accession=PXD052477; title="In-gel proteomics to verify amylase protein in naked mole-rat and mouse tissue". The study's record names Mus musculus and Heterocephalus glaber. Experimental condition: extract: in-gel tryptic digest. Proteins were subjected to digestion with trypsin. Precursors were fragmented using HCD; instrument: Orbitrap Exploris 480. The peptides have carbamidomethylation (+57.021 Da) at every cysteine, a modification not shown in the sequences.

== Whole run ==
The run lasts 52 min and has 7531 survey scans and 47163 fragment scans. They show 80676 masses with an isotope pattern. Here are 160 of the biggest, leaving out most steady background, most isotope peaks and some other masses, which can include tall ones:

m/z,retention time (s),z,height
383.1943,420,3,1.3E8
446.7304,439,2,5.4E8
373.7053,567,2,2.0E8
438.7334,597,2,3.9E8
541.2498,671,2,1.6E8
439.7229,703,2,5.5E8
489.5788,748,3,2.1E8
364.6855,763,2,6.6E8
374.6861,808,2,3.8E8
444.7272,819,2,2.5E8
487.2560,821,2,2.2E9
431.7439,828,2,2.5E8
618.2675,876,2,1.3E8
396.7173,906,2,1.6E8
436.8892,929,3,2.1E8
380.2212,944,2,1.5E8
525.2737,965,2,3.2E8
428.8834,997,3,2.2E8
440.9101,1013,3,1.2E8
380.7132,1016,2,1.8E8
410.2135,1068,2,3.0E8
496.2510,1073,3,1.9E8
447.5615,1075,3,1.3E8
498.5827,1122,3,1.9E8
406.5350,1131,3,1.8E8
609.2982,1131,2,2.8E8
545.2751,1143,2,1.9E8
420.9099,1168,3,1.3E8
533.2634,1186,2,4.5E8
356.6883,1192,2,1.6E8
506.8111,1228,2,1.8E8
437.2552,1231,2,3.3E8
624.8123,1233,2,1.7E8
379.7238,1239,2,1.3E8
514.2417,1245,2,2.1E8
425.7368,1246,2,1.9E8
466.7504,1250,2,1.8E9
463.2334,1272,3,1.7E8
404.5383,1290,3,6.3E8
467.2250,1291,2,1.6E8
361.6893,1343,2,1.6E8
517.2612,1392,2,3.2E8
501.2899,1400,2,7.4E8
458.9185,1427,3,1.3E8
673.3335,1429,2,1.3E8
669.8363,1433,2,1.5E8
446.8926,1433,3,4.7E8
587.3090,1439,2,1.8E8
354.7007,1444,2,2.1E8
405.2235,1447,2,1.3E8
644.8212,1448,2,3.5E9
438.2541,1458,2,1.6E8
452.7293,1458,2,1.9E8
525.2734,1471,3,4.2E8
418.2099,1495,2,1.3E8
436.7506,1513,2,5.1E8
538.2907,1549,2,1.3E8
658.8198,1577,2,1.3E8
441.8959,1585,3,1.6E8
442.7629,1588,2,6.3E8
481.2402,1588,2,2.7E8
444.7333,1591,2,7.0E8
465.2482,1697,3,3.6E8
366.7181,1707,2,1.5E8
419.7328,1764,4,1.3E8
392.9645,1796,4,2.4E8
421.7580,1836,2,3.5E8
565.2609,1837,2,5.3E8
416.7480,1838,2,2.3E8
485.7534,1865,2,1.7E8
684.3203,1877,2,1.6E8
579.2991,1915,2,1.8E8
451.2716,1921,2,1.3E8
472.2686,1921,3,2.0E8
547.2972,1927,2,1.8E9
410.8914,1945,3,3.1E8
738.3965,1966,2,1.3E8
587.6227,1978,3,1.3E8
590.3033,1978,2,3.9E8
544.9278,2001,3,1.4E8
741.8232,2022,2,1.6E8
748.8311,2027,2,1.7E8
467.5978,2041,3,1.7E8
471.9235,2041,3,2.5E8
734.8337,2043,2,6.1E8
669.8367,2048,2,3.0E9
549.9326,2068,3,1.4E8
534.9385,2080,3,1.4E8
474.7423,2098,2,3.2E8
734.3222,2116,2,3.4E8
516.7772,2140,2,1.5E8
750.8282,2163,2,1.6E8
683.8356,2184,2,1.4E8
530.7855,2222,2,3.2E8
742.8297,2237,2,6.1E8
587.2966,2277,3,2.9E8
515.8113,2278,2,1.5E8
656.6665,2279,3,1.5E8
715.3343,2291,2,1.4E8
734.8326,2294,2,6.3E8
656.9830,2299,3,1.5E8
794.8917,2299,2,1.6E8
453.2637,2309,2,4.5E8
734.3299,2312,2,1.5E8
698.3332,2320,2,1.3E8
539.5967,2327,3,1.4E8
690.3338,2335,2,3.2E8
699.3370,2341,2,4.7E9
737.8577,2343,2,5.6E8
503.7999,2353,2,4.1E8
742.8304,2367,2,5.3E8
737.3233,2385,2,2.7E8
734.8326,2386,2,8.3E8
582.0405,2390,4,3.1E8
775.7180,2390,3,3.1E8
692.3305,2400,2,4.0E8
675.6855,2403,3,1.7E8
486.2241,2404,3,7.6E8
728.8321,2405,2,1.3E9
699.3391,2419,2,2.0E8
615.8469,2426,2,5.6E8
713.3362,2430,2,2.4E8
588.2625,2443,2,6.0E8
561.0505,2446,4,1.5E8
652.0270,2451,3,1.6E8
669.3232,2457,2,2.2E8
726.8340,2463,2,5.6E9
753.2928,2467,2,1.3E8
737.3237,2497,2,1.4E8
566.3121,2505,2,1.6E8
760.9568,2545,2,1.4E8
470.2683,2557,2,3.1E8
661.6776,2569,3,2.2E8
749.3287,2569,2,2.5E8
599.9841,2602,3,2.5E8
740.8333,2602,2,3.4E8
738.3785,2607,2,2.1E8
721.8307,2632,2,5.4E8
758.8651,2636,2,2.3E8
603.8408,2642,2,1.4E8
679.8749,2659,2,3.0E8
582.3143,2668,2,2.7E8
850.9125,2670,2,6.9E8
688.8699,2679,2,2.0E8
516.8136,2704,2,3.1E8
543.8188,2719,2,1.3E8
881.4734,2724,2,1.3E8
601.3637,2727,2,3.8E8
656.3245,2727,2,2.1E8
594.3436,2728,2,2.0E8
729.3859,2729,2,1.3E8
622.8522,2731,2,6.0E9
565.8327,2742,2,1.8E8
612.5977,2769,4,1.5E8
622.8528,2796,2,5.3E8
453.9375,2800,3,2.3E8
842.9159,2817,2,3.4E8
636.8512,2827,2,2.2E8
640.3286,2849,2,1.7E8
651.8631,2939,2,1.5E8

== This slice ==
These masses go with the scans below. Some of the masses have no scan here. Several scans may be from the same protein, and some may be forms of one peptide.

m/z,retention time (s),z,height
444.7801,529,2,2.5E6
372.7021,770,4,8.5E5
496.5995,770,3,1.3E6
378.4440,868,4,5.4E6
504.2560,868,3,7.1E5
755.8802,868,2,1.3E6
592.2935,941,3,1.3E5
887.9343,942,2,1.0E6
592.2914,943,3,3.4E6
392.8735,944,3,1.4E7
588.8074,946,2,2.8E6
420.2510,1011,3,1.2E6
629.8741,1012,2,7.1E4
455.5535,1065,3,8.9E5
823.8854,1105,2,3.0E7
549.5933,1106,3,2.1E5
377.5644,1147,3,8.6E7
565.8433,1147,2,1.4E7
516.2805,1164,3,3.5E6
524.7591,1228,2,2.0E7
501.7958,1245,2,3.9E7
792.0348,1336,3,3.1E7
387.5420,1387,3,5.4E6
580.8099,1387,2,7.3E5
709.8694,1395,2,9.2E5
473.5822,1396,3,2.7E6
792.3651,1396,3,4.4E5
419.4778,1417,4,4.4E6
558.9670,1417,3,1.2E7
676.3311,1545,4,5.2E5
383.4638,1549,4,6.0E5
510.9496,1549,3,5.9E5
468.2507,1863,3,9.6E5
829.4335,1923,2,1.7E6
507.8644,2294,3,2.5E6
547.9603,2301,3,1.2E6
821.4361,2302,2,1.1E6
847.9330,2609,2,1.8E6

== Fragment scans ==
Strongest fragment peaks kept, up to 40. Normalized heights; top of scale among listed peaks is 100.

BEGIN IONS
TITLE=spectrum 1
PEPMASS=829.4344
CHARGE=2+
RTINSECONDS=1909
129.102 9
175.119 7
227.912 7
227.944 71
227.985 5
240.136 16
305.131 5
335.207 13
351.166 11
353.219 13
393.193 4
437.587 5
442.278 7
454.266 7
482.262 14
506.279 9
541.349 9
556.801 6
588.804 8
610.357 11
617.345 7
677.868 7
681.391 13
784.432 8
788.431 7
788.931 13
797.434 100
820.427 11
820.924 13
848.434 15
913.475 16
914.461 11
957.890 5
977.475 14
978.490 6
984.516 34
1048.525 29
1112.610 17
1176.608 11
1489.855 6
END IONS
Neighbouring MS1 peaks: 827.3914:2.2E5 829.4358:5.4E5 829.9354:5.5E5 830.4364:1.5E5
Rank 1: [-17.0265]-QKLEKAENEVLAM[+15.9949]R (high, 99%)
Source protein: B-cell receptor-associated protein (Bcap31, A0AAX6SFM9, Heterocephalus glaber)
Peak assignments: 175.119 y_1; 240.136 b_2; 305.131 y_2-NH3; 335.207 b_3-H2O; 353.219 b_3; 393.193 y_3; 442.278 y_4-CH4SO; 454.266 a_4; 482.262 b_4; 506.279 y_4; 541.349 y_5-CH4SO; 588.804 y_10++; 610.357 b_5; 681.391 b_6; 784.432 y_7-CH4SO; 797.434 p-CH4SO++; 820.427 p-H2O++; 820.924 p-NH3++; 848.434 y_7; 913.475 y_8-CH4SO; 977.475 y_8; 984.516 y_9-CH4SO; 1112.610 y_10-CH4SO; 1176.608 y_10

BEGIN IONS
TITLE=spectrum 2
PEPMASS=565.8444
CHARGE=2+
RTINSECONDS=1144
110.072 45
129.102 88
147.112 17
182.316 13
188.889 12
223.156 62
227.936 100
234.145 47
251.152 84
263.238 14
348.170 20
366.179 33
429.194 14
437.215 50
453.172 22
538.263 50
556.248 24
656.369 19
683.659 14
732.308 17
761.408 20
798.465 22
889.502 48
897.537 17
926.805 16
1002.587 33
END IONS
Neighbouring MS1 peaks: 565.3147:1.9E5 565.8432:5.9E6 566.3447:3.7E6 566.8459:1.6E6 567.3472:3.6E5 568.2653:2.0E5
Rank 1: KLKDELAVSK (high, 99%)
Source protein: B-cell receptor-associated protein (Bcap31, A0AAX6SFM9, Heterocephalus glaber)
Peak assignments: 129.102 y_1-H2O; 147.112 y_1; 234.145 y_2; 761.408 y_7; 798.465 b_7; 889.502 y_8; 897.537 b_8; 1002.587 y_9

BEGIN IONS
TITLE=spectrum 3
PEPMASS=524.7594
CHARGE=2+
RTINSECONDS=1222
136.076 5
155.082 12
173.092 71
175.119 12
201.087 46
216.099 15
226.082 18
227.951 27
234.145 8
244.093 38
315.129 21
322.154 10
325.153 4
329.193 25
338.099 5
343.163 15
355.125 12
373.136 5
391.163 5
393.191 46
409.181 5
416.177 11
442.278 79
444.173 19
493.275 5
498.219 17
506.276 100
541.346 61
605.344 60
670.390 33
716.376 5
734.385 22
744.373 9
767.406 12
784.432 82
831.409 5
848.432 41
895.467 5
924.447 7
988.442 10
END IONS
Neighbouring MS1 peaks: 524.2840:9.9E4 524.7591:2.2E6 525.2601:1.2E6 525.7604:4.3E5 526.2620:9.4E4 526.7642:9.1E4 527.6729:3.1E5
Compared with scan 1, this peptide measures about 609.35 Da lighter. Recurring here: scan 1's y_1, y_3, y_4 and y_7.
Rank 1: AENEVLAM[+15.9949]R (high, 99%)
Source protein: B-cell receptor-associated protein (Bcap31, A0AAX6SFM9, Heterocephalus glaber)
Peak assignments: 173.092 a_2; 175.119 y_1; 201.087 b_2; 216.099 internal EN-CO; 226.082 internal EN-H2O; 244.093 internal EN; 315.129 b_3; 322.154 y_2; 325.153 internal NEV-H2O; 329.193 y_3-CH4SO; 343.163 internal NEV; 355.125 internal ENE-H2O; 373.136 internal ENE; 393.191 y_3; 416.177 a_4; 442.278 y_4-CH4SO; 444.173 b_4; 506.276 y_4; 541.346 y_5-CH4SO; 605.344 y_5; 670.390 y_6-CH4SO; 716.376 y_6-H2O; 734.385 y_6; 784.432 y_7-CH4SO; 831.409 y_7-NH3; 848.432 y_7

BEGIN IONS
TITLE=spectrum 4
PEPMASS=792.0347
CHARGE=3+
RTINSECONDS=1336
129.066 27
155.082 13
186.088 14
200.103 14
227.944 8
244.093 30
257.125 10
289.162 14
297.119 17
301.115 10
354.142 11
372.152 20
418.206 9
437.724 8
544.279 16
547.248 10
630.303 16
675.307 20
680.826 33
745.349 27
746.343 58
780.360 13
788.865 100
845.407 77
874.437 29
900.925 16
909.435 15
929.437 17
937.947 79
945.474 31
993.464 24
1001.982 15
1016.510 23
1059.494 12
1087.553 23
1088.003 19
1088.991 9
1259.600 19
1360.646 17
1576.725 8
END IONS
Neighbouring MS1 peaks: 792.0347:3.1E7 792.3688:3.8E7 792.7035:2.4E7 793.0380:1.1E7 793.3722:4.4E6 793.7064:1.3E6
Rank 1: GAAGDQGQLSETGDAAAKAQEENR (high, 99%)
Source protein: B-cell receptor-associated protein (Bcap31, A0AAX6SFM9, Heterocephalus glaber)
Peak assignments: 129.066 b_2; 186.088 internal QG; 200.103 b_3; 244.093 internal DQ; 257.125 b_4; 289.162 y_2; 301.115 internal GDQ; 354.142 b_5-H2O; 372.152 b_5; 418.206 y_3; 437.724 y_7++; 544.279 y_10++; 547.248 y_4; 630.303 y_12++; 675.307 y_5; 680.826 y_13++; 745.349 y_14++; 746.343 y_6; 780.360 b_9-H2O; 788.865 y_15++; 845.407 y_16++; 874.437 y_7; 900.925 y_17-NH3++; 909.435 y_17++; 929.437 y_18-NH3++; 937.947 y_18++; 945.474 y_8; 993.464 y_19-NH3++; 1001.982 y_19++; 1016.510 y_9; 1059.494 y_20++; 1087.553 y_10; 1088.003 y_21++; 1259.600 y_12; 1360.646 y_13; 1576.725 y_15

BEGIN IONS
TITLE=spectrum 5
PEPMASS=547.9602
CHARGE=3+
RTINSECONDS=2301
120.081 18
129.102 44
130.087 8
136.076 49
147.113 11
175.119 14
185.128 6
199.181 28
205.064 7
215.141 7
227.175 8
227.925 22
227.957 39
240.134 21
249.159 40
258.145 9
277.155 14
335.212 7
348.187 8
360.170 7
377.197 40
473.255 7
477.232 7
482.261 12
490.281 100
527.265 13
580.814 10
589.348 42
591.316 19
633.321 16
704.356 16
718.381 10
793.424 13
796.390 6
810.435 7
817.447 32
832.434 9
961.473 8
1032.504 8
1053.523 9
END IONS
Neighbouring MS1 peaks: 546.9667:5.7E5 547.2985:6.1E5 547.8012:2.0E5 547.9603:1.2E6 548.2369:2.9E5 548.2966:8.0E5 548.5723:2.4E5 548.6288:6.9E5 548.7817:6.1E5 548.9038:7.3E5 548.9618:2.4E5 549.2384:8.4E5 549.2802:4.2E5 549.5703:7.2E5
Relative to scan 1, this peptide measures about 16.00 Da lighter. Recurring here: scan 1's b_2, b_4 and y_1. Shifted by that mass, divided by the ion's charge: scan 1's y_3 to 377.197, y_4 to 490.281, y_7 to 832.434, y_8 to 961.473, y_10++ to 580.814.
Rank 1: [-17.0265]-QKLEKAENEVLAMR (high, 99%)
Source protein: B-cell receptor-associated protein (Bcap31, A0AAX6SFM9, Heterocephalus glaber)
Peak assignments: 175.119 y_1; 185.128 internal LA; 240.134 b_2; 258.145 internal EK; 335.212 b_3-H2O; 360.170 y_3-NH3; 377.197 y_3; 473.255 y_4-NH3; 482.261 b_4; 490.281 y_4; 527.265 b_9++; 580.814 y_10++; 589.348 y_5; 810.435 b_7; 832.434 y_7; 961.473 y_8; 1032.504 y_9; 1053.523 b_9

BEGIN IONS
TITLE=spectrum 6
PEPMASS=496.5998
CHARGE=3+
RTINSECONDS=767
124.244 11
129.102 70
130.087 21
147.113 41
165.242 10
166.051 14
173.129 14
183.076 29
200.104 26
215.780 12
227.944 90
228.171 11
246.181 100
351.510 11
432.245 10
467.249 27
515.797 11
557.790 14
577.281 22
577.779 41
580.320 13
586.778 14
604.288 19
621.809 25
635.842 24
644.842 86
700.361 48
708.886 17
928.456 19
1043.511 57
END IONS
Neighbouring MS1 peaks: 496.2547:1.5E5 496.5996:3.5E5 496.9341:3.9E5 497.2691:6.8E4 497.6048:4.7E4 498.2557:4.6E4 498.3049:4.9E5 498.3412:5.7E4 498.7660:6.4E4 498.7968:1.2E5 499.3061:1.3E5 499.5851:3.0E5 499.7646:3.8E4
Rank 1: AQEENRSLKADVK (high, 99%)
Source protein: B-cell receptor-associated protein (Bcap31, A0AAX6SFM9, Heterocephalus glaber)
Peak assignments: 129.102 y_1-H2O; 130.087 y_1-NH3; 147.113 y_1; 183.076 b_2-NH3; 200.104 b_2; 228.171 y_2-H2O; 246.181 y_2; 432.245 y_4; 515.797 y_9++; 580.320 y_10++; 621.809 b_11++; 635.842 y_11-H2O++; 644.842 y_11++; 700.361 y_12-NH3++; 708.886 y_12++; 928.456 b_8

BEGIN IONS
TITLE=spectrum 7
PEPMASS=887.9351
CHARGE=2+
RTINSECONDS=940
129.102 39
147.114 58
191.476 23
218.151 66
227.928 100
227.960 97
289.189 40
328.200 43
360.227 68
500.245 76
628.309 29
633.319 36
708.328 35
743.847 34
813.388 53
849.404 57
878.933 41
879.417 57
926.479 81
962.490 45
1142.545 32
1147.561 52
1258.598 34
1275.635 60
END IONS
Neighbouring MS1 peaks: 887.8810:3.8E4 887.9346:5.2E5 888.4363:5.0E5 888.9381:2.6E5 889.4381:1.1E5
Rank 1: KGAAGDQGQLSETGDAAAK (high, 99%)
Source protein: B-cell receptor-associated protein (Bcap31, A0AAX6SFM9, Heterocephalus glaber)
Peak assignments: 129.102 y_1-H2O; 147.114 y_1; 218.151 y_2; 289.189 y_3; 328.200 b_4; 360.227 y_4; 500.245 b_6; 628.309 b_7; 633.319 y_7; 708.328 b_15++; 743.847 b_16++; 813.388 b_9; 849.404 y_9; 878.933 p-H2O++; 879.417 p-NH3++; 926.479 b_10; 962.490 y_10; 1142.545 b_12; 1147.561 y_12; 1258.598 y_13-NH3; 1275.635 y_13

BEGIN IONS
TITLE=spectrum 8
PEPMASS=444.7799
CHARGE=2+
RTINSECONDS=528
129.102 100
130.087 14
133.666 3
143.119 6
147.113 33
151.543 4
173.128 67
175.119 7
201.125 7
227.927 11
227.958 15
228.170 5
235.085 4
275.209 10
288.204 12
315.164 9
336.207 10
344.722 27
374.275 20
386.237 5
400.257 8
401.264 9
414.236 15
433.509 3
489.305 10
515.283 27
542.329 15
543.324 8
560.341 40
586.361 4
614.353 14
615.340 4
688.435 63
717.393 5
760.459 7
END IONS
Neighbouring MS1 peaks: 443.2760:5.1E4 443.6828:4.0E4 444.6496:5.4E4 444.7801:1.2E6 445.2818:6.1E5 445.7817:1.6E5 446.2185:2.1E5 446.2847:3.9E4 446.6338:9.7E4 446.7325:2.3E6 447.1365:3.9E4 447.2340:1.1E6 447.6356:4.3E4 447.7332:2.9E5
Rank 1: SLKADVKK (high, 99%)
Source protein: B-cell receptor-associated protein (Bcap31, A0AAX6SFM9, Heterocephalus glaber)
Peak assignments: 129.102 y_1-H2O; 130.087 y_1-NH3; 147.113 y_1; 173.128 a_2; 201.125 b_2; 228.170 internal VK; 275.209 y_2; 315.164 internal KAD; 336.207 y_6-NH3++; 344.722 y_6++; 374.275 y_3; 400.257 b_4; 401.264 y_7++; 414.236 internal KADV; 489.305 y_4; 515.283 b_5; 542.329 y_5-H2O; 560.341 y_5; 586.361 a_6; 614.353 b_6; 688.435 y_6

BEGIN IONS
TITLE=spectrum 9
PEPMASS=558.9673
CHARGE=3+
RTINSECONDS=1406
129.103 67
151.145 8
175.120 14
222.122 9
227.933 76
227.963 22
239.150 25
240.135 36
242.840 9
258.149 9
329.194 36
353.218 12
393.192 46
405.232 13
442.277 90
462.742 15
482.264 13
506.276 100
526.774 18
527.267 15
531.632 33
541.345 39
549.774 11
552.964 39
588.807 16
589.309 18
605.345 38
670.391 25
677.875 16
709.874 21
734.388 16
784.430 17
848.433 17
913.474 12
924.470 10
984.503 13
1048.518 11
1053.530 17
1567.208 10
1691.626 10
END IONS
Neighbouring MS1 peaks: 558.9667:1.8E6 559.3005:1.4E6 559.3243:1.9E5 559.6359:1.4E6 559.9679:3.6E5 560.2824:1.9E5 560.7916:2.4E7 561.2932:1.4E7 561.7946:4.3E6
Compared with scan 1, this peptide measures about 17.03 Da heavier. Recurring here: that scan's y_1, y_3, y_4, y_7 and y_10++.
Rank 1: QKLEKAENEVLAM[+15.9949]R (high, 99%)
Source protein: B-cell receptor-associated protein (Bcap31, A0AAX6SFM9, Heterocephalus glaber)
Peak assignments: 175.120 y_1; 239.150 b_2-H2O; 240.135 b_2-NH3; 329.194 y_3-CH4SO; 353.218 b_3-NH3; 393.192 y_3; 405.232 b_7-H2O++; 442.277 y_4-CH4SO; 462.742 b_8-NH3++; 482.264 b_4-NH3; 506.276 y_4; 526.774 b_9-H2O++; 527.267 b_9-NH3++; 541.345 y_5-CH4SO; 552.964 p-H2O+++; 588.807 y_10++; 589.309 y_10++ isotope; 605.345 y_5; 670.391 y_6-CH4SO; 677.875 y_12-CH4SO++; 709.874 y_12++; 734.388 y_6; 784.430 y_7-CH4SO; 848.433 y_7; 913.474 y_8-CH4SO; 1048.518 y_9; 1053.530 b_9-NH3

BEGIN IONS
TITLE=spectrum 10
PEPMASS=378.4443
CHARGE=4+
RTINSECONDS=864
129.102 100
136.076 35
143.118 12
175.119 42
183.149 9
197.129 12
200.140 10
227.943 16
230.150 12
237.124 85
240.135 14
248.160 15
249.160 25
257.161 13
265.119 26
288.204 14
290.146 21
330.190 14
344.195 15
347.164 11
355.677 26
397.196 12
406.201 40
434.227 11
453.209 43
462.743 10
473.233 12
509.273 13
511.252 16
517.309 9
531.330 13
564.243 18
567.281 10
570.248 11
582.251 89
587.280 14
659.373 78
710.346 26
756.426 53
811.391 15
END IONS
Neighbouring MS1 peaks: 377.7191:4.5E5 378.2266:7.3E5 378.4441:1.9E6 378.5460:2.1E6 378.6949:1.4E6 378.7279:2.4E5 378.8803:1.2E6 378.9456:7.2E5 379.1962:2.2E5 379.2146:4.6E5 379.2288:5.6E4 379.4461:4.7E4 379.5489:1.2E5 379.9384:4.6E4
Rank 1: KQSENLTKEYDR (high, 99%)
Source protein: B-cell receptor-associated protein (Bcap31, A0AAX6SFM9, Heterocephalus glaber)
Peak assignments: 136.076 immonium Y; 175.119 y_1; 230.150 internal TK; 237.124 b_4++; 240.135 b_2-NH3; 257.161 b_2; 290.146 y_2; 344.195 b_3; 347.164 y_5-NH3++; 355.677 y_5++; 397.196 y_6-H2O++; 406.201 y_6++; 453.209 y_3; 462.743 y_7++; 473.233 b_4; 511.252 y_8-NH3++; 564.243 y_4-H2O; 570.248 b_5-NH3; 582.251 y_4; 587.280 b_5; 710.346 y_5; 811.391 y_6

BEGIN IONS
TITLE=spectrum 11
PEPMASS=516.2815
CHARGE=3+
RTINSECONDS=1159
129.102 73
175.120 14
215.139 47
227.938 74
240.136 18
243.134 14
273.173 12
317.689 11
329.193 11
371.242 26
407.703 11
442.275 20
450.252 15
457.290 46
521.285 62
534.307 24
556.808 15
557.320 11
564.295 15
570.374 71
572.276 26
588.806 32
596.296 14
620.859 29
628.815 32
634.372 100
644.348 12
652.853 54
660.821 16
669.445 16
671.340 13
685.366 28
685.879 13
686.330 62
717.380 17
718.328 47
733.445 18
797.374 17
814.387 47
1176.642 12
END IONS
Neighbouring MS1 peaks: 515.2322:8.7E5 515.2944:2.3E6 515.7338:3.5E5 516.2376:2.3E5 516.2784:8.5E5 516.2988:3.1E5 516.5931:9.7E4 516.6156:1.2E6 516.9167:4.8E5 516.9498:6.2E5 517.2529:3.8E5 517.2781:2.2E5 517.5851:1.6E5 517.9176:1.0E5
Rank 1: LEKAENEVLAM[+15.9949]RK (high, 99%)
Source protein: B-cell receptor-associated protein (Bcap31, A0AAX6SFM9, Heterocephalus glaber)
Peak assignments: 129.102 y_1-H2O; 215.139 a_2; 243.134 b_2; 317.689 y_5++; 407.703 b_7++; 450.252 y_3; 457.290 y_4-CH4SO; 521.285 y_4; 556.808 y_10-CH4SO++; 570.374 y_5-CH4SO; 588.806 y_10++; 634.372 y_5; 644.348 y_11-NH3++; 652.853 y_11++; 669.445 y_6-CH4SO; 717.380 y_12++; 733.445 y_6; 797.374 b_7-NH3; 814.387 b_7

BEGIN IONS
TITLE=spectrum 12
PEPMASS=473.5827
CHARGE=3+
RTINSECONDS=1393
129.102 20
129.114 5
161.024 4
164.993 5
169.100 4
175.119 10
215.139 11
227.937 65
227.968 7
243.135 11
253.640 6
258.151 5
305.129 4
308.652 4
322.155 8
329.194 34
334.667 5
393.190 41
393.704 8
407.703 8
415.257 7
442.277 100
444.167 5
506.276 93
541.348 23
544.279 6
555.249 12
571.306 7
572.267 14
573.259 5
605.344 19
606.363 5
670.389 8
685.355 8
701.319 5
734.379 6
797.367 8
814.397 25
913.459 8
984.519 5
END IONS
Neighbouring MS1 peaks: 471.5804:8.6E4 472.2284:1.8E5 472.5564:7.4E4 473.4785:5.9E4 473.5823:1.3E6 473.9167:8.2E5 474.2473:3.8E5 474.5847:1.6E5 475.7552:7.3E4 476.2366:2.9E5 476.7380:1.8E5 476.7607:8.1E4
Against scan 11, the neutral mass is about 128.10 Da lighter. Recurring here: that scan's b_2, b_7 and b_7++. Moved by the same mass, divided by the ion's charge: scan 11's y_3 to 322.155 (y_2 here), y_4 to 393.190 (y_3 here), y_5 to 506.276 (y_4 here), y_5++ to 253.640 (y_4++ here), y_6 to 605.344 (y_5 here).
Rank 1: LEKAENEVLAM[+15.9949]R (high, 99%)
Source protein: B-cell receptor-associated protein (Bcap31, A0AAX6SFM9, Heterocephalus glaber)
Peak assignments: 129.114 immonium R; 175.119 y_1; 215.139 a_2; 243.135 b_2; 253.640 y_4++; 305.129 y_2-NH3; 322.155 y_2; 329.194 y_3-CH4SO; 334.667 b_6-NH3++; 393.190 y_3; 407.703 b_7++; 442.277 y_4-CH4SO; 506.276 y_4; 541.348 y_5-CH4SO; 571.306 b_5; 605.344 y_5; 670.389 y_6-CH4SO; 685.355 b_6; 734.379 y_6; 797.367 b_7-NH3; 814.397 b_7; 913.459 b_8

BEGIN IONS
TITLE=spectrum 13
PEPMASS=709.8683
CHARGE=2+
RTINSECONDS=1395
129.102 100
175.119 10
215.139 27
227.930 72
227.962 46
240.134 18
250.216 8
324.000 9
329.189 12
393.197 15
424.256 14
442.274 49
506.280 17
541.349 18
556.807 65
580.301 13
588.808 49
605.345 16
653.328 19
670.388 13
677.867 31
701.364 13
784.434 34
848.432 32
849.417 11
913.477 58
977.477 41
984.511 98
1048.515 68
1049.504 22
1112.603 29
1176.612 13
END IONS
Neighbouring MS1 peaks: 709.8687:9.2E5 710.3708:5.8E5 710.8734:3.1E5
The same neutral mass as scan 12, in a different charge state and at about the same time. Shared peaks include that scan's b_8, y_1, y_3, y_4 and y_5.
Rank 1: LEKAENEVLAM[+15.9949]R (high, 99%)
Source protein: B-cell receptor-associated protein (Bcap31, A0AAX6SFM9, Heterocephalus glaber)
Peak assignments: 175.119 y_1; 215.139 a_2; 393.197 y_3; 424.256 b_4-H2O; 442.274 b_4; 506.280 y_4; 541.349 y_5-CH4SO; 556.807 y_10-CH4SO++; 580.301 y_10-NH3++; 588.808 y_10++; 605.345 y_5; 653.328 y_11++; 670.388 y_6-CH4SO; 701.364 p-NH3++; 784.434 y_7-CH4SO; 848.432 y_7; 913.477 b_8; 977.477 y_8; 984.511 y_9-CH4SO; 1048.515 y_9; 1176.612 y_10

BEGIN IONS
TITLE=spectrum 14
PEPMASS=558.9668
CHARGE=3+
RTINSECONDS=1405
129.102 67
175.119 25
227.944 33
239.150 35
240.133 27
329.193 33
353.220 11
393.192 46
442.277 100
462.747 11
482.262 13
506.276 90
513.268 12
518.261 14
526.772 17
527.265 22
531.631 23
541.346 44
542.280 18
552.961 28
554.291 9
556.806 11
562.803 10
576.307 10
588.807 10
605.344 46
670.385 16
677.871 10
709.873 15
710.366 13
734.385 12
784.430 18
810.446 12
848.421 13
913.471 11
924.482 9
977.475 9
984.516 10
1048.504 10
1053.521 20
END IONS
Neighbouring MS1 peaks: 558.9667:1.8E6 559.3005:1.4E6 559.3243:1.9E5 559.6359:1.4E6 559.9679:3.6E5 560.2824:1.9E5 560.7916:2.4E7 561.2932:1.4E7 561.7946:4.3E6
Same precursor as scan 9 and at about the same time. Recurring here: that scan's y_3, y_4, y_5, y_6, y_7, y_9, y_10++ and y_12++.
Rank 1: QKLEKAENEVLAM[+15.9949]R (high, 99%)
Source protein: B-cell receptor-associated protein (Bcap31, A0AAX6SFM9, Heterocephalus glaber)
Peak assignments: 175.119 y_1; 239.150 b_2-H2O; 240.133 b_2-NH3; 329.193 y_3-CH4SO; 353.220 b_3-NH3; 393.192 y_3; 442.277 y_4-CH4SO; 462.747 b_8-NH3++; 482.262 b_4-NH3; 506.276 y_4; 526.772 b_9-H2O++; 527.265 b_9-NH3++; 541.346 y_5-CH4SO; 552.961 p-H2O+++; 556.806 y_10-CH4SO++; 576.307 b_10-H2O++; 588.807 y_10++; 605.344 y_5; 670.385 y_6-CH4SO; 677.871 y_12-CH4SO++; 709.873 y_12++; 734.385 y_6; 784.430 y_7-CH4SO; 810.446 b_7-NH3; 848.421 y_7; 913.471 y_8-CH4SO; 924.482 b_8-NH3; 977.475 y_8; 984.516 y_9-CH4SO; 1048.504 y_9; 1053.521 b_9-NH3

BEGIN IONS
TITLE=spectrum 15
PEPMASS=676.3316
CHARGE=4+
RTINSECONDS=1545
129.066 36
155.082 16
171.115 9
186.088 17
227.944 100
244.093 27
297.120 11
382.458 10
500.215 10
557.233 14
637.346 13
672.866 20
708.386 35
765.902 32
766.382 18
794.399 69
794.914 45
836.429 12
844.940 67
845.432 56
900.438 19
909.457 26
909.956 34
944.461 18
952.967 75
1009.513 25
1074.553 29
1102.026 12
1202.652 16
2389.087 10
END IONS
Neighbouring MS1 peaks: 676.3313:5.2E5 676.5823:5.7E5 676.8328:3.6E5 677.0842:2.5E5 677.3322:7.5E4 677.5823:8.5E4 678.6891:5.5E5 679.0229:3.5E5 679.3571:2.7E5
Compared with scan 4, the neutral mass is about 328.22 Da heavier. Recurring here: that scan's b_2. Shifted by that mass, divided by the ion's charge: scan 4's y_6 to 1074.553 (y_9 here), y_7 to 1202.652 (y_10 here), y_10++ to 708.386 (y_13++ here), y_12++ to 794.399 (y_15++ here), y_13++ to 844.940 (y_16++ here).
Rank 1: GAAGDQGQLSETGDAAAKAQEENRSLK (high, 99%)
Source protein: B-cell receptor-associated protein (Bcap31, A0AAX6SFM9, Heterocephalus glaber)
Peak assignments: 129.066 b_2; 186.088 internal QG; 244.093 internal DQ; 500.215 b_6; 557.233 b_7; 637.346 y_11++; 672.866 y_12++; 708.386 y_13++; 765.902 y_14++; 794.399 y_15++; 836.429 y_16-NH3++; 844.940 y_16++; 900.438 y_17-H2O++; 909.457 y_17++; 909.956 y_17++ isotope; 944.461 y_18-NH3++; 952.967 y_18++; 1009.513 y_19++; 1074.553 y_9; 1202.652 y_10

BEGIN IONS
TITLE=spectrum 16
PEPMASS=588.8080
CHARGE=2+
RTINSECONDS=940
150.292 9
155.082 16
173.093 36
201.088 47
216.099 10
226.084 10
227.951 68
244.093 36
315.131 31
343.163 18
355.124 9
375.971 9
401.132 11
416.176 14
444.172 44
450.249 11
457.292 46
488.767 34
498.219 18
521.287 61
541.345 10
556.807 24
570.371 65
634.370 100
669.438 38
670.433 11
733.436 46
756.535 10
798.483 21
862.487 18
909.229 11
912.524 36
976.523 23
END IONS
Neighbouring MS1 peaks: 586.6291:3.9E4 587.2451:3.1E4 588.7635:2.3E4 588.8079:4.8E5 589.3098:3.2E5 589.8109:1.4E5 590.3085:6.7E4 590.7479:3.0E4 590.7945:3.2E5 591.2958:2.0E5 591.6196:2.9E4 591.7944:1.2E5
Compared with scan 3, this peptide measures about 128.10 Da heavier. Shared peaks include scan 3's b_2, b_3 and b_4. Moved by the same mass: that scan's y_2 to 450.249 (y_3 here), y_3 to 521.287 (y_4 here), y_4 to 634.370 (y_5 here), y_5 to 733.436 (y_6 here), y_6 to 862.487 (y_7 here).
Rank 1: AENEVLAM[+15.9949]RK (high, 99%)
Source protein: B-cell receptor-associated protein (Bcap31, A0AAX6SFM9, Heterocephalus glaber)
Peak assignments: 173.093 a_2; 201.088 b_2; 216.099 internal EN-CO; 226.084 internal EN-H2O; 244.093 internal EN; 315.131 b_3; 343.163 internal NEV; 416.176 a_4; 444.172 b_4; 450.249 y_3; 457.292 y_4-CH4SO; 488.767 y_8++; 521.287 y_4; 556.807 p-CH4SO++; 570.371 y_5-CH4SO; 634.370 y_5; 669.438 y_6-CH4SO; 733.436 y_6; 798.483 y_7-CH4SO; 862.487 y_7; 912.524 y_8-CH4SO; 976.523 y_8

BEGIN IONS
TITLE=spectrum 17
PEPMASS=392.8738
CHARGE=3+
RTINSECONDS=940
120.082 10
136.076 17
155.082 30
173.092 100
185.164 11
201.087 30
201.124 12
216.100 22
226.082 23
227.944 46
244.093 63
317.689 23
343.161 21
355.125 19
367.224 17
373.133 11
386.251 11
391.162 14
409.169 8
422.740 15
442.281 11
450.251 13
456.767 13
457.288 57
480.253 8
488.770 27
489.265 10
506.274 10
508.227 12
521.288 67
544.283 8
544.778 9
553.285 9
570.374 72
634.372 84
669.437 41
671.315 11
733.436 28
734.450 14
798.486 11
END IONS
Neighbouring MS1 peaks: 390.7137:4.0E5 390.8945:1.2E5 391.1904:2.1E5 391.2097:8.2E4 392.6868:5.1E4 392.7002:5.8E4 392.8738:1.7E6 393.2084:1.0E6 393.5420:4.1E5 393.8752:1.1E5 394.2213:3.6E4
Same neutral mass as scan 16, at another charge and at about the same time. The peaks in common include that scan's b_2, y_3, y_4, y_5, y_6 and y_8++.
Rank 1: AENEVLAM[+15.9949]RK (high, 99%)
Source protein: B-cell receptor-associated protein (Bcap31, A0AAX6SFM9, Heterocephalus glaber)
Peak assignments: 173.092 a_2; 201.087 b_2; 216.100 internal EN-CO; 226.082 internal EN-H2O; 244.093 internal EN; 317.689 y_5++; 343.161 internal NEV; 355.125 internal ENE-H2O; 367.224 y_6++; 373.133 internal ENE; 386.251 y_3-CH4SO; 422.740 y_7-H2O++; 450.251 y_3; 456.767 y_8-CH4SO++; 457.288 y_4-CH4SO; 480.253 y_8-NH3++; 488.770 y_8++; 521.288 y_4; 544.283 y_9-H2O++; 544.778 y_9-NH3++; 553.285 y_9++; 570.374 y_5-CH4SO; 634.372 y_5; 669.437 y_6-CH4SO; 733.436 y_6; 798.486 y_7-CH4SO

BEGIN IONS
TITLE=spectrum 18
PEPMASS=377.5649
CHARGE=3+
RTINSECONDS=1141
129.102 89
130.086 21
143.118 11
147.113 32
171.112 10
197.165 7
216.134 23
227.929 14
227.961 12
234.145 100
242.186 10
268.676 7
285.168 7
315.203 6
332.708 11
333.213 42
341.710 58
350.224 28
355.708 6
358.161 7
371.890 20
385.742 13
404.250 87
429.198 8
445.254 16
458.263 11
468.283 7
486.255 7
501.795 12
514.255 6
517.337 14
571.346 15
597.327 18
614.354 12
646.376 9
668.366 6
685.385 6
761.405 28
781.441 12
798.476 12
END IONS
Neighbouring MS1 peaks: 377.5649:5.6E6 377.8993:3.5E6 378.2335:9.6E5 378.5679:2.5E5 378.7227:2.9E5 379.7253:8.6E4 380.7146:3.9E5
Same neutral mass as scan 2, at another charge and at about the same time. Shared peaks include that scan's b_7, y_1, y_2 and y_7.
Rank 1: KLKDELAVSK (high, 99%)
Source protein: B-cell receptor-associated protein (Bcap31, A0AAX6SFM9, Heterocephalus glaber)
Peak assignments: 129.102 y_1-H2O; 130.086 y_1-NH3; 143.118 internal AV-CO; 147.113 y_1; 171.112 internal AV; 216.134 y_2-H2O; 234.145 y_2; 242.186 b_2; 315.203 y_3-H2O; 333.213 y_3; 355.708 b_6-NH3++; 358.161 internal DEL; 371.890 p-NH3+++; 404.250 y_4; 429.198 internal DELA; 445.254 y_8++; 468.283 b_4-NH3; 486.255 internal LKDE; 501.795 y_9++; 517.337 y_5; 597.327 b_5-NH3; 614.354 b_5; 646.376 y_6; 761.405 y_7; 781.441 b_7-NH3; 798.476 b_7

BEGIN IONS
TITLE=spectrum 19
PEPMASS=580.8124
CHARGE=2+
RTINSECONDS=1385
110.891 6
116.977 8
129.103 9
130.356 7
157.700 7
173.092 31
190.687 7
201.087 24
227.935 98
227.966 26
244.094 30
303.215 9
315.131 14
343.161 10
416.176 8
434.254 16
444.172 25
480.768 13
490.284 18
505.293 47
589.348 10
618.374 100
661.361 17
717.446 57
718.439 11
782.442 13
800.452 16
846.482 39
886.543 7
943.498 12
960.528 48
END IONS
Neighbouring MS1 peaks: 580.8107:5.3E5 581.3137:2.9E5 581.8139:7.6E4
Relative to scan 17, the neutral mass is about 15.99 Da lighter. Recurring here: scan 17's b_2. Moved by the same mass, divided by the ion's charge: that scan's y_3 to 434.254, y_4 to 505.293, y_5 to 618.374, y_6 to 717.446, y_8++ to 480.768.
Rank 1: AENEVLAMRK (high, 99%)
Source protein: B-cell receptor-associated protein (Bcap31, A0AAX6SFM9, Heterocephalus glaber)
Peak assignments: 129.103 y_1-H2O; 173.092 a_2; 201.087 b_2; 244.094 internal EN; 303.215 y_2; 315.131 b_3; 343.161 internal NEV; 416.176 a_4; 434.254 y_3; 444.172 b_4; 480.768 y_8++; 505.293 y_4; 618.374 y_5; 717.446 y_6; 846.482 y_7; 943.498 y_8-NH3; 960.528 y_8

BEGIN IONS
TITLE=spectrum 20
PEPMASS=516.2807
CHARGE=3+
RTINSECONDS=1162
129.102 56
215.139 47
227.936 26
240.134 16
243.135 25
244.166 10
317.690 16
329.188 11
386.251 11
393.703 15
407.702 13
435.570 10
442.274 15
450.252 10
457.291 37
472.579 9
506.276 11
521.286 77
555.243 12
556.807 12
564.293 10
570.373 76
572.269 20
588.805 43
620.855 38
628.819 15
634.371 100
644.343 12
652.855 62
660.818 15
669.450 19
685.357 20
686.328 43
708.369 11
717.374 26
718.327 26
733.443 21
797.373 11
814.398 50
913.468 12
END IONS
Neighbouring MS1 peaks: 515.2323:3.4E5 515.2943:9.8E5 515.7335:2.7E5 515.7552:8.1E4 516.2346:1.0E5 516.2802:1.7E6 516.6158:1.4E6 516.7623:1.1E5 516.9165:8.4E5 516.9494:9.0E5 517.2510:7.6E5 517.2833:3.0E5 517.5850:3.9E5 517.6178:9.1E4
Same precursor as scan 11 and at about the same time. Recurring here: scan 11's y_3, y_4, y_5, y_5++, y_6, y_10++, y_11++ and y_12++.
Rank 1: LEKAENEVLAM[+15.9949]RK (high, 99%)
Source protein: B-cell receptor-associated protein (Bcap31, A0AAX6SFM9, Heterocephalus glaber)
Peak assignments: 129.102 y_1-H2O; 215.139 a_2; 243.135 b_2; 317.690 y_5++; 386.251 y_3-CH4SO; 407.702 b_7++; 435.570 y_11+++; 442.274 b_4; 450.252 y_3; 457.291 y_4-CH4SO; 521.286 y_4; 556.807 y_10-CH4SO++; 570.373 y_5-CH4SO; 588.805 y_10++; 620.855 y_11-CH4SO++; 634.371 y_5; 644.343 y_11-NH3++; 652.855 y_11++; 685.357 b_6; 708.369 y_12-H2O++; 717.374 y_12++; 733.443 y_6; 797.373 b_7-NH3; 814.398 b_7; 913.468 b_8

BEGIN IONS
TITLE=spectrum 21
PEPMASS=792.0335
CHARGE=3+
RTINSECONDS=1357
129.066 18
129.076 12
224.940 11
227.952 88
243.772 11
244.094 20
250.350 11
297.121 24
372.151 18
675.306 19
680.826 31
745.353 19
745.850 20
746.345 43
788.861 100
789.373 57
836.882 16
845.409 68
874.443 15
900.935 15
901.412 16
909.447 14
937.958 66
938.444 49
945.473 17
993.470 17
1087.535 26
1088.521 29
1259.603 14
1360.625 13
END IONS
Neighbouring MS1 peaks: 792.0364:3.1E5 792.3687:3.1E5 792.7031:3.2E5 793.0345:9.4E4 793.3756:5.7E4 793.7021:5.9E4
The same precursor as scan 4 and at about the same time. The peaks in common include scan 4's y_12, y_13, y_13++, y_14++, y_15++, y_16++, y_17++ and y_18++.
Rank 1: GAAGDQGQLSETGDAAAKAQEENR (high, 99%)
Source protein: B-cell receptor-associated protein (Bcap31, A0AAX6SFM9, Heterocephalus glaber)
Peak assignments: 129.066 b_2; 244.094 internal DQ; 372.151 b_5; 675.306 y_5; 680.826 y_13++; 745.353 y_14++; 745.850 y_14++ isotope; 746.345 y_6; 788.861 y_15++; 836.882 y_16-NH3++; 845.409 y_16++; 874.443 y_7; 900.935 y_17-NH3++; 909.447 y_17++; 937.958 y_18++; 945.473 y_8; 993.470 y_19-NH3++; 1087.535 y_10; 1259.603 y_12; 1360.625 y_13

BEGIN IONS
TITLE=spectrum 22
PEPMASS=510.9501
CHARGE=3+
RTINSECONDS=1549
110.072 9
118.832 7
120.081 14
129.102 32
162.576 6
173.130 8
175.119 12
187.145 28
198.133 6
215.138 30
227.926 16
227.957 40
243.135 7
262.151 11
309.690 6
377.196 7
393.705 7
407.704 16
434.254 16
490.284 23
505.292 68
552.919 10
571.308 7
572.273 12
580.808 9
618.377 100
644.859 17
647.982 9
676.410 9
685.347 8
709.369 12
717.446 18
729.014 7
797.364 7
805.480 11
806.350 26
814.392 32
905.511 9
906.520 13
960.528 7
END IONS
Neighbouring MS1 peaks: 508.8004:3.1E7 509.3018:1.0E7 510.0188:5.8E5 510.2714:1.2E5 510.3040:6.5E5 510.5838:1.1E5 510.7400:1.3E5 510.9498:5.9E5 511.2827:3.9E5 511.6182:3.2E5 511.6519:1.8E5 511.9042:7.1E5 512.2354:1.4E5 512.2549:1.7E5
Against scan 20, this peptide measures about 15.99 Da lighter. Shared peaks include that scan's b_2, b_6, b_7 and b_7++. Shifted by that mass, divided by the ion's charge: scan 20's y_3 to 434.254, y_4 to 505.292, y_5 to 618.377, y_5++ to 309.690, y_6 to 717.446.
Rank 1: LEKAENEVLAMRK (high, 99%)
Source protein: B-cell receptor-associated protein (Bcap31, A0AAX6SFM9, Heterocephalus glaber)
Peak assignments: 129.102 y_1-H2O; 215.138 a_2; 243.135 b_2; 309.690 y_5++; 407.704 b_7++; 434.254 y_3; 505.292 y_4; 571.308 b_5; 580.808 y_10++; 618.377 y_5; 644.859 y_11++; 685.347 b_6; 709.369 y_12++; 717.446 y_6; 797.364 b_7-NH3; 814.392 b_7; 960.528 y_8

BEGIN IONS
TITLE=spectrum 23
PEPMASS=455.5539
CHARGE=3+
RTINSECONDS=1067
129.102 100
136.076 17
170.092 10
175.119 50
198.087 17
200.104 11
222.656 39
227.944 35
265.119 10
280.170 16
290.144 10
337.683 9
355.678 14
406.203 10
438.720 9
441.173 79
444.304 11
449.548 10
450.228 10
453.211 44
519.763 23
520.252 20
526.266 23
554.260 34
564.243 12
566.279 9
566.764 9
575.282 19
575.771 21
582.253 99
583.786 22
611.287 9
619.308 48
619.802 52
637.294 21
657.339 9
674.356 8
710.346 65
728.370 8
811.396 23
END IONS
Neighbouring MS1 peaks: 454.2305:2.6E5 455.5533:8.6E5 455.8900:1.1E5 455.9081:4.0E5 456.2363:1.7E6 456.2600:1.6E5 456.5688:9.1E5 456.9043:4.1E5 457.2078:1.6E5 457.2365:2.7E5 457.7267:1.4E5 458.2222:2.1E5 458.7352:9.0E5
Compared with scan 10, this peptide measures about 146.11 Da lighter. Shared peaks include scan 10's y_1, y_2, y_3, y_4, y_5, y_5++, y_6 and y_6++. Shifted by that mass: that scan's b_5 to 441.173 (b_4 here).
Rank 1: QSE[-18.0106]NLTKEYDR (medium, 80%); QS[-18.0106]ENLTKEYDR (very low, 5%)
The doubt is over which residue is modified.
Source protein: B-cell receptor-associated protein (Bcap31, A0AAX6SFM9, Heterocephalus glaber)
Peak assignments, assuming the first: 136.076 immonium Y; 175.119 y_1; 198.087 b_2-H2O; 290.144 y_2; 355.678 y_5++; 406.203 y_6++; 441.173 b_4; 449.548 p-H2O+++; 453.211 y_3; 519.763 y_8++; 526.266 a_5; 554.260 b_5; 564.243 y_4-H2O; 566.279 y_9-H2O++; 566.764 y_9-NH3++; 575.282 y_9++; 582.253 y_4; 637.294 b_6-H2O; 710.346 y_5; 811.396 y_6

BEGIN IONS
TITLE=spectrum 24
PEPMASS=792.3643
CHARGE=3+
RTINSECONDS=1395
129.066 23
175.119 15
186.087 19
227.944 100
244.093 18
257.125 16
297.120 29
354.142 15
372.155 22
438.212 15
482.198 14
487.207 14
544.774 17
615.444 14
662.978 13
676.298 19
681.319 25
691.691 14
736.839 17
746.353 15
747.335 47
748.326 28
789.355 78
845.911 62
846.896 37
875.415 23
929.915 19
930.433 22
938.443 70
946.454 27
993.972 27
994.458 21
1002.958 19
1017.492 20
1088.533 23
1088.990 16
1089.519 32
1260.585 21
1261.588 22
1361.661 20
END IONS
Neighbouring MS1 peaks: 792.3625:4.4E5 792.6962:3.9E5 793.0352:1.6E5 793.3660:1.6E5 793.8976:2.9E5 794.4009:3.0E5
Relative to scan 4, the neutral mass is about 0.99 Da heavier. Shared peaks include that scan's b_2, b_4 and b_5. Shifted by that mass, divided by the ion's charge: that scan's y_5 to 676.298, y_6 to 747.335, y_7 to 875.415, y_7++ to 438.212, y_8 to 946.454.
Rank 1: GAAGDQGQLSETGDAAAKAQEEN[+0.9840]R (medium, 75%); GAAGDQGQLSETGDAAAKAQ[+0.9840]EENR (very low, 20%)
The doubt is over which residue is modified.
Source protein: B-cell receptor-associated protein (Bcap31, A0AAX6SFM9, Heterocephalus glaber)
Peak assignments, assuming the first: 129.066 b_2; 175.119 y_1; 186.087 internal QG; 244.093 internal DQ; 257.125 b_4; 354.142 b_5-H2O; 372.155 b_5; 438.212 y_7++; 482.198 b_6-H2O; 544.774 y_10++; 676.298 y_5; 681.319 y_13++; 736.839 y_14-H2O++; 747.335 y_6; 789.355 y_15++; 845.911 y_16++; 875.415 y_7; 929.915 y_18-NH3++; 938.443 y_18++; 946.454 y_8; 993.972 y_19-NH3++; 1017.492 y_9; 1088.533 y_10; 1260.585 y_12; 1261.588 y_12 isotope

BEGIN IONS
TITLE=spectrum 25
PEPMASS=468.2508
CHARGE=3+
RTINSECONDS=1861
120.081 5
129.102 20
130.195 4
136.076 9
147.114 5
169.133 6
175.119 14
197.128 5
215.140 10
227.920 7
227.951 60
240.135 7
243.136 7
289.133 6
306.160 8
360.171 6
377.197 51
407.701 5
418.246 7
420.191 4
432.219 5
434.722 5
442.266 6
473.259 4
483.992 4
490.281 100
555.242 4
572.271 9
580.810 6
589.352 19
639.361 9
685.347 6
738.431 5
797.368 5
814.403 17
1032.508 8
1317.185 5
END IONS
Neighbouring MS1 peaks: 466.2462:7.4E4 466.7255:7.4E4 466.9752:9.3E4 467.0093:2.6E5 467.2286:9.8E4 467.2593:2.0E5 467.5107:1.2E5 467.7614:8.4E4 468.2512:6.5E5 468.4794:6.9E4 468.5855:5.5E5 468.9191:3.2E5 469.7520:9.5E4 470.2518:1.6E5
Relative to scan 13, this peptide measures about 15.99 Da lighter. Recurring here: that scan's b_4 and y_1. Shifted by that mass, divided by the ion's charge: scan 13's y_3 to 377.197, y_4 to 490.281, y_5 to 589.352, y_9 to 1032.508, y_10++ to 580.810.
Rank 1: LEKAENEVLAMR (high, 99%)
Source protein: B-cell receptor-associated protein (Bcap31, A0AAX6SFM9, Heterocephalus glaber)
Peak assignments: 175.119 y_1; 215.140 a_2; 243.136 b_2; 289.133 y_2-NH3; 306.160 y_2; 360.171 y_3-NH3; 377.197 y_3; 407.701 b_7++; 442.266 b_4; 473.259 y_4-NH3; 490.281 y_4; 580.810 y_10++; 589.352 y_5; 685.347 b_6; 797.368 b_7-NH3; 814.403 b_7; 1032.508 y_9

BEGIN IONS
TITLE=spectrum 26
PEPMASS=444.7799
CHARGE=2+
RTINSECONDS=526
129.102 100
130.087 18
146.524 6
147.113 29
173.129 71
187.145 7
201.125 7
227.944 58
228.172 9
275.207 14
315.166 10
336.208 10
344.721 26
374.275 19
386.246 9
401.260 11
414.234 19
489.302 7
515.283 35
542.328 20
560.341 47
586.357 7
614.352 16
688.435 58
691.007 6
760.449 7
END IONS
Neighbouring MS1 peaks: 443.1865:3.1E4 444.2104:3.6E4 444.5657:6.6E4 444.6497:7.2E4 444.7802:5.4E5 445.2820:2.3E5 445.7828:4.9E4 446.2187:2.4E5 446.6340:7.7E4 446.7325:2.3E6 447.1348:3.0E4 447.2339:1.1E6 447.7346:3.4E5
Same precursor as scan 8 and at about the same time. Recurring here: scan 8's y_1, y_2, y_3, y_4, y_5, y_6, y_6++ and y_7++.
Rank 1: SLKADVKK (high, 99%)
Source protein: B-cell receptor-associated protein (Bcap31, A0AAX6SFM9, Heterocephalus glaber)
Peak assignments: 129.102 y_1-H2O; 130.087 y_1-NH3; 147.113 y_1; 173.129 a_2; 201.125 b_2; 228.172 internal VK; 275.207 y_2; 315.166 internal KAD; 336.208 y_6-NH3++; 344.721 y_6++; 374.275 y_3; 401.260 y_7++; 414.234 internal KADV; 489.302 y_4; 515.283 b_5; 542.328 y_5-H2O; 560.341 y_5; 586.357 a_6; 614.352 b_6; 688.435 y_6

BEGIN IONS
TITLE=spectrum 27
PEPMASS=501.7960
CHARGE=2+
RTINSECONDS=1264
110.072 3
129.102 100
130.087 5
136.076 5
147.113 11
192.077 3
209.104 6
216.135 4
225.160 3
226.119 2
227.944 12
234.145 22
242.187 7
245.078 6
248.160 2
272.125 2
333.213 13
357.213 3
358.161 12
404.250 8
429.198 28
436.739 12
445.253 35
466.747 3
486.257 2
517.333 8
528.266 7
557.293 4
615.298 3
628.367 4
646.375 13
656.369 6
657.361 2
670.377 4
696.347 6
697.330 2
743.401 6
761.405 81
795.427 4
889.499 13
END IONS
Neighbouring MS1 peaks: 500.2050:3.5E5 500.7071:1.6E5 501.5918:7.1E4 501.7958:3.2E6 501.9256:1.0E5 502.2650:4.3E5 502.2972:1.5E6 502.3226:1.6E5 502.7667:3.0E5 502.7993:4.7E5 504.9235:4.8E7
Relative to scan 18, the neutral mass is about 128.10 Da lighter. The peaks in common include scan 18's y_1, y_2, y_3, y_4, y_5, y_6, y_7 and y_8++. Shifted by that mass: scan 18's b_5 to 486.257 (b_4 here), b_7 to 670.377 (b_6 here).
Rank 1: LKDELAVSK (high, 99%)
Source protein: B-cell receptor-associated protein (Bcap31, A0AAX6SFM9, Heterocephalus glaber)
Peak assignments: 129.102 y_1-H2O; 130.087 y_1-NH3; 147.113 y_1; 216.135 y_2-H2O; 225.160 b_2-NH3; 234.145 y_2; 242.187 b_2; 245.078 internal DE; 333.213 y_3; 357.213 b_3; 358.161 internal DEL; 404.250 y_4; 429.198 internal DELA; 436.739 y_8-NH3++; 445.253 y_8++; 486.257 b_4; 517.333 y_5; 628.367 y_6-H2O; 646.375 y_6; 670.377 b_6; 743.401 y_7-H2O; 761.405 y_7; 889.499 y_8

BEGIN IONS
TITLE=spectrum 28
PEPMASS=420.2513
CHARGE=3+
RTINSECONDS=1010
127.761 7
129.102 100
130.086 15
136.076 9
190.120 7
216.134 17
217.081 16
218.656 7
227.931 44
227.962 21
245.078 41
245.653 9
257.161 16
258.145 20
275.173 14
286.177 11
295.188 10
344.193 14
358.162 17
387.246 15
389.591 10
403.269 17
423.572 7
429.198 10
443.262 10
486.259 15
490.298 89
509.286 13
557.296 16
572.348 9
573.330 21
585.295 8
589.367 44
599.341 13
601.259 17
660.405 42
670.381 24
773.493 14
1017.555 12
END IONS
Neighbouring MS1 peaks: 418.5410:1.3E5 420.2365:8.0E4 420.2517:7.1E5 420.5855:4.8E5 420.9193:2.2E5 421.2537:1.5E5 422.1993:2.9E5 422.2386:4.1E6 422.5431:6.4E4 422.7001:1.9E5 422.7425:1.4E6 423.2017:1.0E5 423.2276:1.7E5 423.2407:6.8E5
Against scan 27, the neutral mass is about 256.15 Da heavier. Shared peaks include that scan's b_4 and b_6. Moved by the same mass: that scan's y_1 to 403.269 (y_3 here), y_2 to 490.298 (y_4 here), y_3 to 589.367 (y_5 here), y_4 to 660.405 (y_6 here), y_5 to 773.493 (y_7 here).
Rank 1: LKDELAVSKQK (high, 99%)
Source protein: B-cell receptor-associated protein (Bcap31, A0AAX6SFM9, Heterocephalus glaber)
Peak assignments: 129.102 y_1-H2O; 130.086 y_1-NH3; 216.134 internal SK; 217.081 internal DE-CO; 245.078 internal DE; 245.653 y_4++; 257.161 y_2-H2O; 258.145 y_2-NH3; 275.173 y_2; 286.177 y_5-H2O++; 295.188 y_5++; 344.193 internal SKQ; 358.162 internal DEL; 387.246 y_7++; 403.269 y_3; 429.198 internal DELA; 443.262 y_8-NH3++; 486.259 b_4; 490.298 y_4; 509.286 y_9++; 572.348 y_5-NH3; 573.330 y_10++; 589.367 y_5; 599.341 b_5; 660.405 y_6; 670.381 b_6; 773.493 y_7; 1017.555 y_9

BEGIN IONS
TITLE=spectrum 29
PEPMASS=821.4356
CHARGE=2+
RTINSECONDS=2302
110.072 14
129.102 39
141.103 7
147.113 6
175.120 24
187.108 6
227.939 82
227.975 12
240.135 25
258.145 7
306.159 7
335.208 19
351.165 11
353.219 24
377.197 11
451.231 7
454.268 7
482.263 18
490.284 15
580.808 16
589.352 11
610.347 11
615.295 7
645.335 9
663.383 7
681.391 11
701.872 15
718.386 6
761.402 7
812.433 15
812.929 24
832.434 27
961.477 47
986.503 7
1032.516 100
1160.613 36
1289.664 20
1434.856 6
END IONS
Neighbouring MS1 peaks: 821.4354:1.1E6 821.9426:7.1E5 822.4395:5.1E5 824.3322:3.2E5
Same neutral mass as scan 5, at another charge and at about the same time. Shared peaks include that scan's y_1, y_3, y_4, y_5, y_7, y_8, y_9 and y_10++.
Rank 1: [-17.0265]-QKLEKAENEVLAMR (high, 99%)
Source protein: B-cell receptor-associated protein (Bcap31, A0AAX6SFM9, Heterocephalus glaber)
Peak assignments: 175.120 y_1; 240.135 b_2; 258.145 internal EK; 306.159 y_2; 335.208 b_3-H2O; 353.219 b_3; 377.197 y_3; 454.268 a_4; 482.263 b_4; 490.284 y_4; 580.808 y_10++; 589.352 y_5; 610.347 b_5; 645.335 y_11++; 663.383 b_6-H2O; 681.391 b_6; 701.872 y_12++; 718.386 y_6; 812.433 p-H2O++; 812.929 p-NH3++; 832.434 y_7; 961.477 y_8; 1032.516 y_9; 1160.613 y_10; 1289.664 y_11

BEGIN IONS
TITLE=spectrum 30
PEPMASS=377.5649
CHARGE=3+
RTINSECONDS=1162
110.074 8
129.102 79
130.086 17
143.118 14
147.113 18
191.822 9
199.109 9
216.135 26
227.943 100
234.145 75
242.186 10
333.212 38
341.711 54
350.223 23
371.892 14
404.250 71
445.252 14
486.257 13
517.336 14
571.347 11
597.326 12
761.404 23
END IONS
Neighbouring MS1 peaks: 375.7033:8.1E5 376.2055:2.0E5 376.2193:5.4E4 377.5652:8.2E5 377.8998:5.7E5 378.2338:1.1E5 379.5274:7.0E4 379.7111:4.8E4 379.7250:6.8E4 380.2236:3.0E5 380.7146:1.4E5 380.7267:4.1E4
Same precursor as scan 18 and at about the same time. Recurring here: that scan's b_2, y_1, y_2, y_3, y_4, y_5, y_7 and y_8++.
Rank 1: KLKDELAVSK (high, 99%)
Source protein: B-cell receptor-associated protein (Bcap31, A0AAX6SFM9, Heterocephalus glaber)
Peak assignments: 129.102 y_1-H2O; 130.086 y_1-NH3; 147.113 y_1; 216.135 y_2-H2O; 234.145 y_2; 242.186 b_2; 333.212 y_3; 371.892 p-NH3+++; 404.250 y_4; 445.252 y_8++; 486.257 internal LKDE; 517.336 y_5; 597.326 b_5-NH3; 761.404 y_7

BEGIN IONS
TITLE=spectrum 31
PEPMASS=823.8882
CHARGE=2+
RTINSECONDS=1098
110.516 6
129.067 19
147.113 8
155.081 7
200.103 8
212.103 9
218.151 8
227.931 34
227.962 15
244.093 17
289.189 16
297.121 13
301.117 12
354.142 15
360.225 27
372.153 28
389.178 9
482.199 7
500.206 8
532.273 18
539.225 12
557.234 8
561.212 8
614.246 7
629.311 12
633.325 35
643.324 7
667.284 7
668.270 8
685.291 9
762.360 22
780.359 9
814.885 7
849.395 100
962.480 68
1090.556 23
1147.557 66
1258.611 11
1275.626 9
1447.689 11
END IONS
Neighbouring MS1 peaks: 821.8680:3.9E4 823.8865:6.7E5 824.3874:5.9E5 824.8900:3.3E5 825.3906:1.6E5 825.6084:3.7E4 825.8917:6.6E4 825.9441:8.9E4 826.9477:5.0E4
Against scan 7, the neutral mass is about 128.09 Da lighter. Recurring here: scan 7's y_2, y_3, y_4, y_7, y_9, y_10, y_12 and y_13. Shifted by that mass: scan 7's b_4 to 200.103 (b_3 here), b_6 to 372.153 (b_5 here), b_7 to 500.206 (b_6 here), b_9 to 685.291 (b_8 here).
Rank 1: GAAGDQGQLSETGDAAAK (high, 99%)
Source protein: B-cell receptor-associated protein (Bcap31, A0AAX6SFM9, Heterocephalus glaber)
Peak assignments: 129.067 b_2; 147.113 y_1; 200.103 b_3; 218.151 y_2; 244.093 internal DQ; 289.189 y_3; 301.117 internal GDQ; 354.142 b_5-H2O; 360.225 y_4; 372.153 b_5; 482.199 b_6-H2O; 500.206 b_6; 532.273 y_6; 539.225 b_7-H2O; 557.234 b_7; 629.311 y_13-H2O++; 633.325 y_7; 667.284 b_8-H2O; 668.270 b_8-NH3; 685.291 b_8; 762.360 y_8; 780.359 b_9-H2O; 814.885 p-H2O++; 849.395 y_9; 962.480 y_10; 1090.556 y_11; 1147.557 y_12; 1258.611 y_13-NH3; 1275.626 y_13; 1447.689 y_15

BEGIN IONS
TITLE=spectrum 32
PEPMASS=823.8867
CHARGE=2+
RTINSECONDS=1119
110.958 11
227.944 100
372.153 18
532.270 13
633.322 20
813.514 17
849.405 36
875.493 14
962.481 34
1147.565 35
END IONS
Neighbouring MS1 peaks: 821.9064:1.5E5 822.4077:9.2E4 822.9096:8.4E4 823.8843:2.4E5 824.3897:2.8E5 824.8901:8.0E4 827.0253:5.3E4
Same precursor as scan 31 and at about the same time. Shared peaks include scan 31's b_5, y_6, y_7, y_9, y_10 and y_12.
Rank 1: GAAGDQGQLSETGDAAAK (fairly high, 90%)
Source protein: B-cell receptor-associated protein (Bcap31, A0AAX6SFM9, Heterocephalus glaber)
Peak assignments: 372.153 b_5; 532.270 y_6; 633.322 y_7; 849.405 y_9; 962.481 y_10; 1147.565 y_12

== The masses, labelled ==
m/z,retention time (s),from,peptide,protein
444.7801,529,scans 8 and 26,SLKADVKK,Bcap31
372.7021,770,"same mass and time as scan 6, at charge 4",AQEENRSLKADVK,Bcap31
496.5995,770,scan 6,AQEENRSLKADVK,Bcap31
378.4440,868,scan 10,KQSENLTKEYDR,Bcap31
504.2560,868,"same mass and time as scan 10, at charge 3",KQSENLTKEYDR,Bcap31
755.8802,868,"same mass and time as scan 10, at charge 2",KQSENLTKEYDR,Bcap31
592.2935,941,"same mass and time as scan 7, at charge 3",KGAAGDQGQLSETGDAAAK,Bcap31
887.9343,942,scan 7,KGAAGDQGQLSETGDAAAK,Bcap31
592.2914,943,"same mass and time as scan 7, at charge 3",KGAAGDQGQLSETGDAAAK,Bcap31
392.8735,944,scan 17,AENEVLAM[+15.9949]RK,Bcap31
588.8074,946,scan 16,AENEVLAM[+15.9949]RK,Bcap31
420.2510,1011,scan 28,LKDELAVSKQK,Bcap31
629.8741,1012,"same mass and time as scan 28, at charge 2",LKDELAVSKQK,Bcap31
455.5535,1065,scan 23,QSE[-18.0106]NLTKEYDR (site uncertain),Bcap31
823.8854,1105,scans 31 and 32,GAAGDQGQLSETGDAAAK,Bcap31
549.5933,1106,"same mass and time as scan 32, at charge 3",GAAGDQGQLSETGDAAAK,Bcap31
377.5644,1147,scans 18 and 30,KLKDELAVSK,Bcap31
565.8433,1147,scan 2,KLKDELAVSK,Bcap31
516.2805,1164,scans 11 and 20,LEKAENEVLAM[+15.9949]RK,Bcap31
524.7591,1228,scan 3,AENEVLAM[+15.9949]R,Bcap31
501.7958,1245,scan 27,LKDELAVSK,Bcap31
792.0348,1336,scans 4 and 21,GAAGDQGQLSETGDAAAKAQEENR,Bcap31
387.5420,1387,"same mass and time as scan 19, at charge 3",AENEVLAMRK,Bcap31
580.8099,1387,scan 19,AENEVLAMRK,Bcap31
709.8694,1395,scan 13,LEKAENEVLAM[+15.9949]R,Bcap31
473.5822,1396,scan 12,LEKAENEVLAM[+15.9949]R,Bcap31
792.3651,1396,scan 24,GAAGDQGQLSETGDAAAKAQEEN[+0.9840]R (site uncertain),Bcap31
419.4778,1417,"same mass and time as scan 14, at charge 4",QKLEKAENEVLAM[+15.9949]R,Bcap31
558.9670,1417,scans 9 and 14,QKLEKAENEVLAM[+15.9949]R,Bcap31
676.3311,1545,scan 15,GAAGDQGQLSETGDAAAKAQEENRSLK,Bcap31
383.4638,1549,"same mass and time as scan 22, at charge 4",LEKAENEVLAMRK,Bcap31
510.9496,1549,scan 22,LEKAENEVLAMRK,Bcap31
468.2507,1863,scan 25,LEKAENEVLAMR,Bcap31
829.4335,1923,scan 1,[-17.0265]-QKLEKAENEVLAM[+15.9949]R,Bcap31
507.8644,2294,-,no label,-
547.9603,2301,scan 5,[-17.0265]-QKLEKAENEVLAMR,Bcap31
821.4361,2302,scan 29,[-17.0265]-QKLEKAENEVLAMR,Bcap31
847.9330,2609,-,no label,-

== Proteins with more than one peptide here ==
- Scans 1, 2, 3, 4, 5, 6, 7, 8, 9, 10, 11, 12, 13, 14, 15, 16, 17, 18, 19, 20, 21, 22, 23, 24, 25, 26, 27, 28, 29, 30, 31 and 32: 16 peptides of B-cell receptor-associated protein (Bcap31, A0AAX6SFM9, Heterocephalus glaber). These scans cover residues 181-248 of its 269 residues.